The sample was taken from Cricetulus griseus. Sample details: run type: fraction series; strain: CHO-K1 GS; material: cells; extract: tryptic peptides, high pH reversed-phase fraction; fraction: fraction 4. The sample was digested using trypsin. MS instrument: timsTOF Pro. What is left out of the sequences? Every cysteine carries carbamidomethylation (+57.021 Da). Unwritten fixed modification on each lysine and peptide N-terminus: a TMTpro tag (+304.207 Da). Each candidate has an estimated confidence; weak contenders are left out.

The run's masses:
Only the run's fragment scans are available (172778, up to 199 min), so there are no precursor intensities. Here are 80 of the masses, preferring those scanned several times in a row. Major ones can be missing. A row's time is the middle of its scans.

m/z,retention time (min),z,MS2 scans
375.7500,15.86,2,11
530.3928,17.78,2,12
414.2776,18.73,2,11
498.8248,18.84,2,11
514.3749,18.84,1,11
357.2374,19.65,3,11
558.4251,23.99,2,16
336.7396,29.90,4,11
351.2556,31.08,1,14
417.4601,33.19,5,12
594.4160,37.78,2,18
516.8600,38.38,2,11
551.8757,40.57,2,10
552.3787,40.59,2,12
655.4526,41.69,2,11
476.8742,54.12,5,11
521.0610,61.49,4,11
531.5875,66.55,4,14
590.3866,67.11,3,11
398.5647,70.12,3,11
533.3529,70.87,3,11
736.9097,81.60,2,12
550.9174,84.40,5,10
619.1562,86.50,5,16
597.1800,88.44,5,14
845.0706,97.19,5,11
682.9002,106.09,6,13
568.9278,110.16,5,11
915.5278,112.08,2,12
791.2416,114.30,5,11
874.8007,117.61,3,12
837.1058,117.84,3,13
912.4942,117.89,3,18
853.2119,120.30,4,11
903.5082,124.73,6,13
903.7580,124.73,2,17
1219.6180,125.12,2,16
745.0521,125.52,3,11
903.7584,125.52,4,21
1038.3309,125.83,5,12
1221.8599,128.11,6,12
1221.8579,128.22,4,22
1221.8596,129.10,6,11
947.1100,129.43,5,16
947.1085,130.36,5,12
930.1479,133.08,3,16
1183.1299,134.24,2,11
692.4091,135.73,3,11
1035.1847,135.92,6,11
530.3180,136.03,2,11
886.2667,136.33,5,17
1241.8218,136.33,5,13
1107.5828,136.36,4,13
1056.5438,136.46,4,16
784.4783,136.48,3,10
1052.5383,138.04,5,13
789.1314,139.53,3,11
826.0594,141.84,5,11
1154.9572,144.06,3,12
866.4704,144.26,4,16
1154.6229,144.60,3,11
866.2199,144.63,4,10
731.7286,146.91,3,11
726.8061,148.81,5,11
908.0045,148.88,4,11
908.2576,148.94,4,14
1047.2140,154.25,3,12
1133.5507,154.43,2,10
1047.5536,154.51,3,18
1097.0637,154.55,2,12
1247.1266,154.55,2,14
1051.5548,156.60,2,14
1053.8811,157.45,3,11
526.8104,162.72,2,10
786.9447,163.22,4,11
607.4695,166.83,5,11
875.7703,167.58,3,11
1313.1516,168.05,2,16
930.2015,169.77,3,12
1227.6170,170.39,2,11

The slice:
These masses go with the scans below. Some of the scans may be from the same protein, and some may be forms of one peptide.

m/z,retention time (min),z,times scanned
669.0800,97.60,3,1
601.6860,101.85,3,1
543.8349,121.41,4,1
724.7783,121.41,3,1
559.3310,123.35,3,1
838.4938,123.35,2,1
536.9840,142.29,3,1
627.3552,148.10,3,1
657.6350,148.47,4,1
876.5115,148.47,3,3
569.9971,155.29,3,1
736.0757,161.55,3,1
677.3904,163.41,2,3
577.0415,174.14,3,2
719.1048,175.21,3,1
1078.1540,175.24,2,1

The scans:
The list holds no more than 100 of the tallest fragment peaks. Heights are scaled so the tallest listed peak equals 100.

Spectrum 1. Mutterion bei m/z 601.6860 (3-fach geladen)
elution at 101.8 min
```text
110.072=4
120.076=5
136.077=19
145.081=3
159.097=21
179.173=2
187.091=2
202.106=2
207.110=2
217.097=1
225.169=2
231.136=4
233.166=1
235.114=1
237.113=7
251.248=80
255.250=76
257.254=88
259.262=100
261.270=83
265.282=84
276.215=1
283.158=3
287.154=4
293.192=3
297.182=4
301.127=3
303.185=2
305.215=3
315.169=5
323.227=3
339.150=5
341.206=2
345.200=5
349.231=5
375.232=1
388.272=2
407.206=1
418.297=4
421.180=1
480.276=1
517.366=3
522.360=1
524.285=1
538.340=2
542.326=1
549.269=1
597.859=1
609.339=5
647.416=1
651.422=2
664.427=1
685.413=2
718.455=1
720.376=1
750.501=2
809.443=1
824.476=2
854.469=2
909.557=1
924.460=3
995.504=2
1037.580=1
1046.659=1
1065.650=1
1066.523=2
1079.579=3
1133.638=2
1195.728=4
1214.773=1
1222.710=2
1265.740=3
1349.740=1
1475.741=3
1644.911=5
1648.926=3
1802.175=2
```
Possible identities:
1. KAAWEAYLSR (very likely, 90%)
What each peak is:
* 136.077 = Imm-Y
* 305.215 = tag ion
* 375.232 = y3
* 597.859 = b5^2+
* 609.339 = y5
* 720.376 = y6-18
* 924.460 = y7
* 995.504 = y8
* 1065.650 = b4
* 1066.523 = y9
* 1265.740 = b6

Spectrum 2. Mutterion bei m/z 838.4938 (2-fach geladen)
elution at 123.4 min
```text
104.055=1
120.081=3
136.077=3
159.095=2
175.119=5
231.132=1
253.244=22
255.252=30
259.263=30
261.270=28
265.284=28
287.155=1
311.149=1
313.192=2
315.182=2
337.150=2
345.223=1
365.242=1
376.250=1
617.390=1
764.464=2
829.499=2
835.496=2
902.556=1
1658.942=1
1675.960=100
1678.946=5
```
Possible identities:
1. AQLFALTGVQPAR (very likely, 90%)
What each peak is:
* 120.081 = Imm-F
* 175.119 = y1
* 376.250 = b1
* 617.390 = b3
* 764.464 = b4
* 829.499 = parent-18^2+
* 835.496 = b5

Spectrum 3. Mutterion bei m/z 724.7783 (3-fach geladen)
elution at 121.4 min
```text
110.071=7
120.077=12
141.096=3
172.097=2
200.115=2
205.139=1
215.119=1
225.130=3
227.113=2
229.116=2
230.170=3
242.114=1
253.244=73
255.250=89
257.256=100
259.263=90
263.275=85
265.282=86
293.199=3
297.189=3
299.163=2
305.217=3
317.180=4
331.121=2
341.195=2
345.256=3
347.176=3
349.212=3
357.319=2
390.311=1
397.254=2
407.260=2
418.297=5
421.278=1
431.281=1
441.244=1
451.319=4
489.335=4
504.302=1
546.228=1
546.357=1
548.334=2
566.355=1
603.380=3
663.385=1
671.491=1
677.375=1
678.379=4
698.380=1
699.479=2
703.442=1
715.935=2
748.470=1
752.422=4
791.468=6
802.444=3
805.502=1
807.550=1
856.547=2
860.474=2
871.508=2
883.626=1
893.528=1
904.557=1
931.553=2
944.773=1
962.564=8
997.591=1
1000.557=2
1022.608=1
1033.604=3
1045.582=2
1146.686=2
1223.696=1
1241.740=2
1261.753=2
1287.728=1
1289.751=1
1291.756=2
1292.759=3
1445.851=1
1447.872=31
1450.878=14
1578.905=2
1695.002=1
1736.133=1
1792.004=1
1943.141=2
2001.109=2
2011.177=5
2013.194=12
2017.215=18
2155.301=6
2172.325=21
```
Possible identities:
1. MLEILEQQKK (very likely, 90%)
What each peak is:
* 305.217 = tag ion
* 451.319 = y1
* 678.379 = b3
* 791.468 = b4
* 883.626 = y2
* 904.557 = b5
* 1033.604 = b6
* 2172.325 = parent

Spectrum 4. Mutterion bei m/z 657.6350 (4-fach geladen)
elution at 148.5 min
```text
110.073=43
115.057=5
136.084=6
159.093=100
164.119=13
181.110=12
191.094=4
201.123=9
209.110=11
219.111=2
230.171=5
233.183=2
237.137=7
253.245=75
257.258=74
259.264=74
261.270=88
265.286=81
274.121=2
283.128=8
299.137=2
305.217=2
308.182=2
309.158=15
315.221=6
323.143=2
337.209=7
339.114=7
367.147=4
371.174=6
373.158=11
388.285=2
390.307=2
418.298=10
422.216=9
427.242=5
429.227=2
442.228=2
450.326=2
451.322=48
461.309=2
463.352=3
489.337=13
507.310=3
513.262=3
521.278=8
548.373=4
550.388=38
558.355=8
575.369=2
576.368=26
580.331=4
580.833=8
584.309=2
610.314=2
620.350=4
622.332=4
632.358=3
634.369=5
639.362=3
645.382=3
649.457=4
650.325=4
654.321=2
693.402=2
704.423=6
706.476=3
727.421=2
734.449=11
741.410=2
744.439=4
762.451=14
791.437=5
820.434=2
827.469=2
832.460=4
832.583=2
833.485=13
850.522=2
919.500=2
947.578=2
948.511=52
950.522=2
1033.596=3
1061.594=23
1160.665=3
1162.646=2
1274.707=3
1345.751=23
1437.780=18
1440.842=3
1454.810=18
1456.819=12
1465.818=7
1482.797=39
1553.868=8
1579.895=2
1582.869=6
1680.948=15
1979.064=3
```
Possible identities:
1. IASWADLVNAHVVPGSGVVK (near certain, 99%)
What each peak is:
* 110.073 = Imm-H
* 159.093 = Imm-W
* 237.137 = internal HV
* 274.121 = internal SW
* 299.137 = internal PGSG
* 305.217 = tag ion
* 390.307 = a1
* 418.298 = b1
* 422.216 = internal VNAH
* 442.228 = internal DLVN
* 451.322 = y1
* 489.337 = b2
* 548.373 = a3
* 550.388 = y2
* 558.355 = b3-18
* 576.368 = b3
* 649.457 = y3
* 706.476 = y4
* 734.449 = a4
* 744.439 = b4-18
* 762.451 = b4
* 791.437 = b12^2+
* 832.460 = b13-17^2+
* 833.485 = b5
* 850.522 = y6
* 947.578 = y7
* 948.511 = b6
* 1033.596 = a7
* 1061.594 = b7
* 1160.665 = b8
* 1274.707 = b9
* 1345.751 = b10
* 1454.810 = a11
* 1482.797 = b11
* 1680.948 = b13
* 1979.064 = b17

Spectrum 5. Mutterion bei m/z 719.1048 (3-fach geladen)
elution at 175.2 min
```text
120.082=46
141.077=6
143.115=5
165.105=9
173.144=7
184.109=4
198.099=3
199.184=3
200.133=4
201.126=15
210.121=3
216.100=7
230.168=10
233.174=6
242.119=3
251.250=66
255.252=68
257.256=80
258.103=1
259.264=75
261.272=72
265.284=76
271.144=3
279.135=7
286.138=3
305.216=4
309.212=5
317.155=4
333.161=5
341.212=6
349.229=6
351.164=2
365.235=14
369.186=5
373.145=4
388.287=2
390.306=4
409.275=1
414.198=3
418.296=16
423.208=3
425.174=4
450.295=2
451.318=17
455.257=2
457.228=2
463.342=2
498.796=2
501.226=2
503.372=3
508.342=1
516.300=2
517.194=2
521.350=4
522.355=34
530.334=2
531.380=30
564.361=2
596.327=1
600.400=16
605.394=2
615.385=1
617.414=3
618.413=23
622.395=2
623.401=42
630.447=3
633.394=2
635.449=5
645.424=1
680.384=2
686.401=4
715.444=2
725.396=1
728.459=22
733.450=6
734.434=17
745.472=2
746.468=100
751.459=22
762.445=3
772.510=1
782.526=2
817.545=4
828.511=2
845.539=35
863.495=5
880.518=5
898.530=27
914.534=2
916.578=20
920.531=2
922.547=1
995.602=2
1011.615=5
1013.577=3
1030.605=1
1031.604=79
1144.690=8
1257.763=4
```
Possible identities:
1. LLSQVADILFQTAK (near certain, 99%)
What each peak is:
* 120.082 = Imm-F
* 286.138 = internal VAD
* 305.216 = tag ion
* 390.306 = a1
* 414.198 = internal QVAD
* 418.296 = b1
* 451.318 = y1
* 522.355 = y2
* 531.380 = b2
* 600.400 = b3-18
* 605.394 = y3-18
* 618.413 = b3
* 623.401 = y3
* 728.459 = b4-18
* 733.450 = y4-18
* 734.434 = y4-17
* 746.468 = b4
* 751.459 = y4
* 817.545 = a5
* 828.511 = b5-17
* 845.539 = b5
* 880.518 = y5-18
* 898.530 = y5
* 916.578 = b6
* 1011.615 = y6
* 1031.604 = b7
* 1144.690 = b8
* 1257.763 = b9

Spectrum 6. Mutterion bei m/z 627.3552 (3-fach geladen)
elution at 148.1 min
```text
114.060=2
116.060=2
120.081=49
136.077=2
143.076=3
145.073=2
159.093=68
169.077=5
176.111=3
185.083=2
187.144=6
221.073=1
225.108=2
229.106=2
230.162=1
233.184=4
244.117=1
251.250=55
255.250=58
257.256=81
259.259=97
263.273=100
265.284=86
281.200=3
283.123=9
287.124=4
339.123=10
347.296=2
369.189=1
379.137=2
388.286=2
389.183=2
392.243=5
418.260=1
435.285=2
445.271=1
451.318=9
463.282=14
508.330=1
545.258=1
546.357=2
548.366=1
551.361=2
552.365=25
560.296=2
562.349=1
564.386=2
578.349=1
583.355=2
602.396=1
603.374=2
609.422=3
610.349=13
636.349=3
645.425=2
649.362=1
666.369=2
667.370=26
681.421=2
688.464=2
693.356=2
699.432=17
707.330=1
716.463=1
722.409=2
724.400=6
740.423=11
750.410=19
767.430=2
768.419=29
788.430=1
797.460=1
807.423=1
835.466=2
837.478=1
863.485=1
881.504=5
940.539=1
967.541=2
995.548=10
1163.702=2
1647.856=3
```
Possible identities:
1. SAFGTLNWFTK (near certain, 99%)
What each peak is:
* 120.081 = Imm-F
* 159.093 = Imm-W
* 392.243 = b1
* 435.285 = a2
* 445.271 = b2-18
* 451.318 = y1
* 463.282 = b2
* 552.365 = y2
* 610.349 = b3
* 649.362 = b4-18
* 667.370 = b4
* 681.421 = y3-18
* 699.432 = y3
* 740.423 = a5
* 750.410 = b5-18
* 768.419 = b5
* 863.485 = b6-18
* 881.504 = b6
* 995.548 = b7

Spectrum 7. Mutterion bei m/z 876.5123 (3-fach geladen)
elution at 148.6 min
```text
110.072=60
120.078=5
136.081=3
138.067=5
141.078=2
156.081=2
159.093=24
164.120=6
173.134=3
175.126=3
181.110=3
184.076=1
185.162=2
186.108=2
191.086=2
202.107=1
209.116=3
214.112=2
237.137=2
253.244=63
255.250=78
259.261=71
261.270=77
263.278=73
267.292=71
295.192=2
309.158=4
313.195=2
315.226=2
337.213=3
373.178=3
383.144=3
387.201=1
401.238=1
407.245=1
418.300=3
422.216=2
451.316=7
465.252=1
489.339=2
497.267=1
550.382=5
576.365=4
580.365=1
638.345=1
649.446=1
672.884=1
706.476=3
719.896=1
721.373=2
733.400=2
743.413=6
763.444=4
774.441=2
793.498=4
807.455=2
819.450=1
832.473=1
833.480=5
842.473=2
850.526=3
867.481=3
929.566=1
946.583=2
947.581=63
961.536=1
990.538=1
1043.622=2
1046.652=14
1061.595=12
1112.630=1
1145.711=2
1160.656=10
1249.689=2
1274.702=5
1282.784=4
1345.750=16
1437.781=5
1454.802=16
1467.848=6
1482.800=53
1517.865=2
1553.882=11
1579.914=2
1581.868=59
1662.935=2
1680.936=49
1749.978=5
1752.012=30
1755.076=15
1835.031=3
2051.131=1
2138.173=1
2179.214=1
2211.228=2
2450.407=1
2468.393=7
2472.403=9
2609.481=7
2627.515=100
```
Same neutral mass as scan 4, in a different charge state and at about the same time. Recurring here: scan 4's b11, b13, y1, y2, y3, y4, y6 and y7.
Possible identities:
1. IASWADLVNAHVVPGSGVVK (near certain, 99%)
What each peak is:
* 110.072 = Imm-H
* 159.093 = Imm-W
* 418.300 = b1
* 422.216 = internal VNAH
* 451.316 = y1
* 489.339 = b2
* 497.267 = internal PGSGVV
* 550.382 = y2
* 576.365 = b3
* 649.446 = y3
* 706.476 = y4
* 733.400 = b11-17^2+
* 793.498 = y5
* 832.473 = b13-17^2+
* 833.480 = b5
* 850.526 = y6
* 929.566 = y7-18
* 947.581 = y7
* 961.536 = b16^2+
* 1046.652 = y8
* 1061.595 = b7
* 1145.711 = y9
* 1160.656 = b8
* 1274.702 = b9
* 1282.784 = y10
* 1345.750 = b10
* 1454.802 = a11
* 1467.848 = y12
* 1482.800 = b11
* 1581.868 = b12
* 1662.935 = b13-18
* 1680.936 = b13
* 1835.031 = b15
* 2627.515 = parent

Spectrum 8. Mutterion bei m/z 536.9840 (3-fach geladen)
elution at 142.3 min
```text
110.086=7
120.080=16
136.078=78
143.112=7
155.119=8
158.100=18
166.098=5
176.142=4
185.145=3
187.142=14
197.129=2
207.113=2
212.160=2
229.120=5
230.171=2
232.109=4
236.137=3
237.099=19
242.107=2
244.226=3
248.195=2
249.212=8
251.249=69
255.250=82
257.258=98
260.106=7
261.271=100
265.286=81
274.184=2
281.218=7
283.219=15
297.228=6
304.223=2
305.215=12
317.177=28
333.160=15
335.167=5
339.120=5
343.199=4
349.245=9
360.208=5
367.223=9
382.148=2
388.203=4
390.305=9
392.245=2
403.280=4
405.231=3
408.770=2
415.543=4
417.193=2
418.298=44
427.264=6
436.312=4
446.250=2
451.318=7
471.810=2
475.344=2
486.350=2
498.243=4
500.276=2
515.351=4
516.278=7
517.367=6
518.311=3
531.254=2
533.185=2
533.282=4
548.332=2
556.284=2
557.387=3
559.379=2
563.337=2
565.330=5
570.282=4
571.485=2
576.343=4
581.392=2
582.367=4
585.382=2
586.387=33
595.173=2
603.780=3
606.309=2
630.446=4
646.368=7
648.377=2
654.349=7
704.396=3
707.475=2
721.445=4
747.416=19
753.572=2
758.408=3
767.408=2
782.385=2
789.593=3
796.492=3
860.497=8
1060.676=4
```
Possible identities:
1. LPAYLTIQMVR (near certain, 99%)
What each peak is:
* 136.078 = Imm-Y
* 274.184 = y2
* 305.215 = tag ion
* 343.199 = internal TIQ
* 388.203 = y3-17
* 390.305 = a1
* 405.231 = y3
* 418.298 = b1
* 515.351 = b2
* 533.282 = y4
* 586.387 = b3
* 646.368 = y5
* 747.416 = y6
* 860.497 = y7

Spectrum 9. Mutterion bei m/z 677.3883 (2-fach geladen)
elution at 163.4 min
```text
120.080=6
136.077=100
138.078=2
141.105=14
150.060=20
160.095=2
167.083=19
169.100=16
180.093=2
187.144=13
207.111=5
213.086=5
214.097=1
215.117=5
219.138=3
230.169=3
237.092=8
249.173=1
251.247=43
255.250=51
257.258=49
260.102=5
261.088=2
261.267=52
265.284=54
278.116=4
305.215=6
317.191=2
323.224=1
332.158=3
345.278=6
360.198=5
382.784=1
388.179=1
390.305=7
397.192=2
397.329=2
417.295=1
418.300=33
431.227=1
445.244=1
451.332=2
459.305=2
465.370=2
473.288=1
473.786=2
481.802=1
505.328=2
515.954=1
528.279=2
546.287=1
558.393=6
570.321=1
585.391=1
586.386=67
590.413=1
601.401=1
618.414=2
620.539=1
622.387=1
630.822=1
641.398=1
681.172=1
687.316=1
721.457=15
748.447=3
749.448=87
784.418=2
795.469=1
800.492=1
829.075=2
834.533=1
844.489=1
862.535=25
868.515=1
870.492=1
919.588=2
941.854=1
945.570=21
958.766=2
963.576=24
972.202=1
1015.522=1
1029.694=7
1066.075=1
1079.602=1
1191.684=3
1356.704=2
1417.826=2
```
Compared with scan 8, this peptide measures about 255.17 Da lighter. The peaks in common include that scan's b1 and b3. Shifted by that mass: scan 8's y3 to 150.060 (y1 here), y4 to 278.116 (y2 here).
Possible identities:
1. LPAYLTIQM (near certain, 99%)
What each peak is:
* 136.077 = Imm-Y
* 150.060 = y1
* 261.088 = y2-17
* 278.116 = y2
* 305.215 = tag ion
* 332.158 = internal PAY
* 390.305 = a1
* 418.300 = b1
* 445.244 = internal PAYL
* 546.287 = internal PAYLT
* 558.393 = a3
* 586.386 = b3
* 721.457 = a4
* 749.448 = b4
* 834.533 = a5
* 862.535 = b5
* 945.570 = b6-18
* 963.576 = b6

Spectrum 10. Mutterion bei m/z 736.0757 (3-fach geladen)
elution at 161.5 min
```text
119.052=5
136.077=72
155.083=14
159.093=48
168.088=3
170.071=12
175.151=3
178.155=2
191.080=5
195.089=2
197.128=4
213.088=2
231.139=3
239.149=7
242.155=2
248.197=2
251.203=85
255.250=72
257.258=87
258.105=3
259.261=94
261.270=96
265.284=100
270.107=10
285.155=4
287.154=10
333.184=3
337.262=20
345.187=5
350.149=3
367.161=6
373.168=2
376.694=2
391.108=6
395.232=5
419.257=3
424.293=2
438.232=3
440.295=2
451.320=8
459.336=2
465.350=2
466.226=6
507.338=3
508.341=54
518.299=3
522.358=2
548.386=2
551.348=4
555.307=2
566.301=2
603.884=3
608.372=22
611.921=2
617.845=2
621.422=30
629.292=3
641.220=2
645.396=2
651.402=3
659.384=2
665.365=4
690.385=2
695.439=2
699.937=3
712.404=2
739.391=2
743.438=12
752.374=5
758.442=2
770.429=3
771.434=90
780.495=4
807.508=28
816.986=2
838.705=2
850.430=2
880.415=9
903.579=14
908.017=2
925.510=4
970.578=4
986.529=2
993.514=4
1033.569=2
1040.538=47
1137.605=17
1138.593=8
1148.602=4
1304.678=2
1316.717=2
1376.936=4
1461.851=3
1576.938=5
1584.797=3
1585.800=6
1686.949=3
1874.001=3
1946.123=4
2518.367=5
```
Possible identities:
1. FVGYPGDPVYWLGK (near certain, 99%)
What each peak is:
* 136.077 = Imm-Y
* 159.093 = Imm-W
* 270.107 = internal PGD
* 367.161 = internal PGDP
* 424.293 = a1
* 451.320 = y1
* 466.226 = internal PGDPV
* 508.341 = y2
* 551.348 = b2
* 608.372 = b3
* 621.422 = y3
* 629.292 = internal PGDPVY
* 743.438 = a4
* 771.434 = b4
* 807.508 = y4
* 925.510 = b6
* 970.578 = y5
* 1040.538 = b7
* 1585.800 = b11

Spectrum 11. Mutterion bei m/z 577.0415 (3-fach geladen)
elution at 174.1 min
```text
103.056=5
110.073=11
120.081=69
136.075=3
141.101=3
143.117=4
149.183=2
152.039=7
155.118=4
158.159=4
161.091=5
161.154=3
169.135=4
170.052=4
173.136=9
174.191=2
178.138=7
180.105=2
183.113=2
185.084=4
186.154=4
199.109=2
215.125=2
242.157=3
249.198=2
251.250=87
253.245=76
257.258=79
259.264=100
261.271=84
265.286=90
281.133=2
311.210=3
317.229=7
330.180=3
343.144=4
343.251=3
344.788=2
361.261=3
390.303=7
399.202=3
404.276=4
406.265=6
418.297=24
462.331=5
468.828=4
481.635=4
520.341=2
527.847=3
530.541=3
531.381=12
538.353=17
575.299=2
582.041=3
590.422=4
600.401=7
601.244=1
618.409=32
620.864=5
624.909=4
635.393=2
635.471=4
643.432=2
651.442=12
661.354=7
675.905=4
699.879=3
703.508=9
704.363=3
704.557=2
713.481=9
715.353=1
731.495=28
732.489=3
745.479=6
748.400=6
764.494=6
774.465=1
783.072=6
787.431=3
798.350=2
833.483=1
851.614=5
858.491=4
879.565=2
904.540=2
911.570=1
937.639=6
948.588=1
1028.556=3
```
Possible identities:
1. IISLFSLLSK (near certain, 99%)
What each peak is:
* 120.081 = Imm-F
* 390.303 = a1
* 418.297 = b1
* 520.341 = y2-18
* 531.381 = b2
* 538.353 = y2
* 590.422 = a3
* 600.401 = b3-18
* 618.409 = b3
* 651.442 = y3
* 713.481 = b4-18
* 731.495 = b4

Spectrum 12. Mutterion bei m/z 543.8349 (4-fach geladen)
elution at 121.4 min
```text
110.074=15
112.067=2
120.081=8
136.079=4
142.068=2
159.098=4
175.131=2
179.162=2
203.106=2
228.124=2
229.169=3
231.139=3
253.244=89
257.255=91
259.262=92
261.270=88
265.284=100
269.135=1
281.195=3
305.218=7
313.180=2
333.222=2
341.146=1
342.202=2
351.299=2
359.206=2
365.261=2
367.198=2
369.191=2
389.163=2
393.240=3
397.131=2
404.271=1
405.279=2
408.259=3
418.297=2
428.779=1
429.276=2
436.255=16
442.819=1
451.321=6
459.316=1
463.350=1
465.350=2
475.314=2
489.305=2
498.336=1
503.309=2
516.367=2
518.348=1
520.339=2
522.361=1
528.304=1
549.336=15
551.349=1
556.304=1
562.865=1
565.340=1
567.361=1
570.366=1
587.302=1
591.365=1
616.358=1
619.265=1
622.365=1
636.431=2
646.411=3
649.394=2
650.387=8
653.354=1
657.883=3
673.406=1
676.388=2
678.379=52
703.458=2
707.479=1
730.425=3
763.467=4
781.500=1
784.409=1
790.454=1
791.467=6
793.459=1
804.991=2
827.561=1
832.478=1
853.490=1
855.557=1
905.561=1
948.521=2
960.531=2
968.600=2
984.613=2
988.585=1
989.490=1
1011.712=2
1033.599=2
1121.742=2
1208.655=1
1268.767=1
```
The same neutral mass as scan 3, at another charge and at about the same time. The peaks in common include that scan's b3, b4, b6 and y1.
Possible identities:
1. MLEILEQQKK (very likely, 90%)
What each peak is:
* 408.259 = a1
* 436.255 = b1
* 451.321 = y1
* 549.336 = b2
* 570.366 = y4^2+
* 650.387 = a3
* 678.379 = b3
* 763.467 = a4
* 791.467 = b4
* 1033.599 = b6
* 1268.767 = y5

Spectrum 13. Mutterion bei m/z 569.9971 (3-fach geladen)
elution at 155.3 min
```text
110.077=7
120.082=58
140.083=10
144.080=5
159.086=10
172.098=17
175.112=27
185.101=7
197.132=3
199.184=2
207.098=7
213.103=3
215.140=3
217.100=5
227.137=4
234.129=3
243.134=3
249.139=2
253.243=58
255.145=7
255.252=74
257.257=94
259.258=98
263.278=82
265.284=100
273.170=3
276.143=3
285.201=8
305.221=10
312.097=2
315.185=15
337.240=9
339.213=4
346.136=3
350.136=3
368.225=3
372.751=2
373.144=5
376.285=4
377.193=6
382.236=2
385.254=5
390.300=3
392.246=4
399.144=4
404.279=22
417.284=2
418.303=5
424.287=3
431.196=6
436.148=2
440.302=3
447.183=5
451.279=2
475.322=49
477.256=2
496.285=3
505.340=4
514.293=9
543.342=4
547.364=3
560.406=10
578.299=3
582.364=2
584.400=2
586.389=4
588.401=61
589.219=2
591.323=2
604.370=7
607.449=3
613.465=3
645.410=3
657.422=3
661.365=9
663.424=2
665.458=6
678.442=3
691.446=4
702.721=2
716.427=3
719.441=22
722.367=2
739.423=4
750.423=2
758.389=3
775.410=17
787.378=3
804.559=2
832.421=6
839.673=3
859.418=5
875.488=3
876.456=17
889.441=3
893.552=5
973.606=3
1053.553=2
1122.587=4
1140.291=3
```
Possible identities:
1. VAIMITNFELPR (near certain, 99%)
What each peak is:
* 120.082 = Imm-F
* 249.139 = y4-17^2+
* 255.145 = y2-17
* 368.225 = y3-17
* 376.285 = a1
* 385.254 = y3
* 404.279 = b1
* 475.322 = b2
* 496.285 = y4-18
* 514.293 = y4
* 560.406 = a3
* 588.401 = b3
* 661.365 = y5
* 691.446 = a4
* 719.441 = b4
* 758.389 = y6-17
* 775.410 = y6
* 859.418 = y7-17
* 876.456 = y7

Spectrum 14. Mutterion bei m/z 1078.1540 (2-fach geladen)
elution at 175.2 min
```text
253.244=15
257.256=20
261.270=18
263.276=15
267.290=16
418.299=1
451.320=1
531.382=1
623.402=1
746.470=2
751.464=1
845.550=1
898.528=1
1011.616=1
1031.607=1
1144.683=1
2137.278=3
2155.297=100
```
The same neutral mass as scan 5, at another charge and at about the same time. The peaks in common include that scan's b4, b7, b8, y1, y3, y4, y5 and y6.
Possible identities:
1. LLSQVADILFQTAK (very likely, 90%)
What each peak is:
* 418.299 = b1
* 451.320 = y1
* 531.382 = b2
* 623.402 = y3
* 746.470 = b4
* 751.464 = y4
* 898.528 = y5
* 1011.616 = y6
* 1031.607 = b7
* 1144.683 = b8
* 2155.297 = parent

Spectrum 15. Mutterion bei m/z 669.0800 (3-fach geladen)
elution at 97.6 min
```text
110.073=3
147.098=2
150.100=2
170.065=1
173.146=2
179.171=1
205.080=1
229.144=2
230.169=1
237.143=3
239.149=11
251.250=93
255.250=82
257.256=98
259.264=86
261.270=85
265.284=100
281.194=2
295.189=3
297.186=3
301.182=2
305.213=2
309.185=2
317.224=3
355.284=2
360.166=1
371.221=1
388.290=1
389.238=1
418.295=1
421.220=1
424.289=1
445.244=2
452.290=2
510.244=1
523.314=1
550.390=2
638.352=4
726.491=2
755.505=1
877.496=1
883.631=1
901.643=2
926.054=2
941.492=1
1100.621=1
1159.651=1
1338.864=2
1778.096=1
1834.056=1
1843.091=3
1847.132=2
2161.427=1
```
Possible identities:
1. FADIGNTVKK (very likely, 90%)
What each peak is:
* 305.213 = tag ion
* 424.289 = a1
* 452.290 = b1
* 523.314 = b2
* 638.352 = b3
* 883.631 = y2

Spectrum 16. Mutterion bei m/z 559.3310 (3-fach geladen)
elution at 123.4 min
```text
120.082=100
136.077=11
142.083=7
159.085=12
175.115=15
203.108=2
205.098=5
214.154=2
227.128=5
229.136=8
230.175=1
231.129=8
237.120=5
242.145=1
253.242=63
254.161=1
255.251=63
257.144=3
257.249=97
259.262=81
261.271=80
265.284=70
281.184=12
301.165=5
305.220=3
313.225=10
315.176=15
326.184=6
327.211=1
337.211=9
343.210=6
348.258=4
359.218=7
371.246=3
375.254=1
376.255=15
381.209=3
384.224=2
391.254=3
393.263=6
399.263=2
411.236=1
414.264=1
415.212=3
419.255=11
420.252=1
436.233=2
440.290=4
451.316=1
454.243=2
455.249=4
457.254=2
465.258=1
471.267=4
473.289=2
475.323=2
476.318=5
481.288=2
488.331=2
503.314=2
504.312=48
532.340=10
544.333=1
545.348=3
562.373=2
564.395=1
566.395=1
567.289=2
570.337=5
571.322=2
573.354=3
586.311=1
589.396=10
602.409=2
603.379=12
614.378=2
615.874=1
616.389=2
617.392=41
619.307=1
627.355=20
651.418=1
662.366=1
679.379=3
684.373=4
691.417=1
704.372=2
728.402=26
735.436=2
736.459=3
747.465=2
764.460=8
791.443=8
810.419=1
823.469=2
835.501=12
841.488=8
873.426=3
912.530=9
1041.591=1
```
Same neutral mass as scan 2, in a different charge state and at about the same time. The peaks in common include that scan's b1, b3, b4 and b5.
Possible identities:
1. AQLFALTGVQPAR (near certain, 99%)
What each peak is:
* 120.082 = Imm-F
* 326.184 = y3-17
* 343.210 = y3
* 348.258 = a1
* 376.255 = b1
* 454.243 = y4-17
* 471.267 = y4
* 476.318 = a2
* 504.312 = b2
* 570.337 = y5
* 589.396 = a3
* 617.392 = b3
* 627.355 = y6
* 728.402 = y7
* 764.460 = b4
* 823.469 = y8-18
* 835.501 = b5
* 841.488 = y8
* 912.530 = y9
* 1041.591 = y10-18

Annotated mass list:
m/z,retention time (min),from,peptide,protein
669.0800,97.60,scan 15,FADIGNTVKK,Umps
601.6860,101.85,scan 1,KAAWEAYLSR,Umps
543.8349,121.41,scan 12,MLEILEQQKK,Umps
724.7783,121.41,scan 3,MLEILEQQKK,Umps
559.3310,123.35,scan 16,AQLFALTGVQPAR,Ubiquitin carboxyl-terminal hydrolase (A0A9J7FK02)
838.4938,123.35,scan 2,AQLFALTGVQPAR,Ubiquitin carboxyl-terminal hydrolase (A0A9J7FK02)
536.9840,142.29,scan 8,LPAYLTIQMVR,Ubiquitin carboxyl-terminal hydrolase (A0A9J7FK02)
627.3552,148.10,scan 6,SAFGTLNWFTK,Ano6
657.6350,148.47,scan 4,IASWADLVNAHVVPGSGVVK,Umps
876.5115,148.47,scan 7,IASWADLVNAHVVPGSGVVK,Umps
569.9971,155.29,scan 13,VAIMITNFELPR,Ano6
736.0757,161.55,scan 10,FVGYPGDPVYWLGK,Ano6
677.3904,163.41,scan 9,LPAYLTIQM,Ubiquitin carboxyl-terminal hydrolase (A0A9J7FK02)
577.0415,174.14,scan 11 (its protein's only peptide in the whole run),IISLFSLLSK,Dym (rests on one peptide)
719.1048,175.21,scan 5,LLSQVADILFQTAK,Umps
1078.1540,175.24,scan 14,LLSQVADILFQTAK,Umps

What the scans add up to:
- Scans 1, 3, 4, 5, 7, 12, 14 and 15: 5 peptides of Uridine 5'-monophosphate synthase (Umps, G3GSP0). These scans cover residues 49-62, 179-188, 315-324, 333-352 and 468-477 of its 480 residues.
- Scans 2, 8, 9 and 16: 3 peptides of Ubiquitin carboxyl-terminal hydrolase (LOC100770363, A0A9J7FK02). These scans cover residues 83-95 and 374-384 of its 548 residues.
- Scans 6, 10 and 13: 3 peptides of Anoctamin (Ano6, A0A8C2QCZ7). These scans cover residues 178-188, 552-563 and 598-611 of its 932 residues.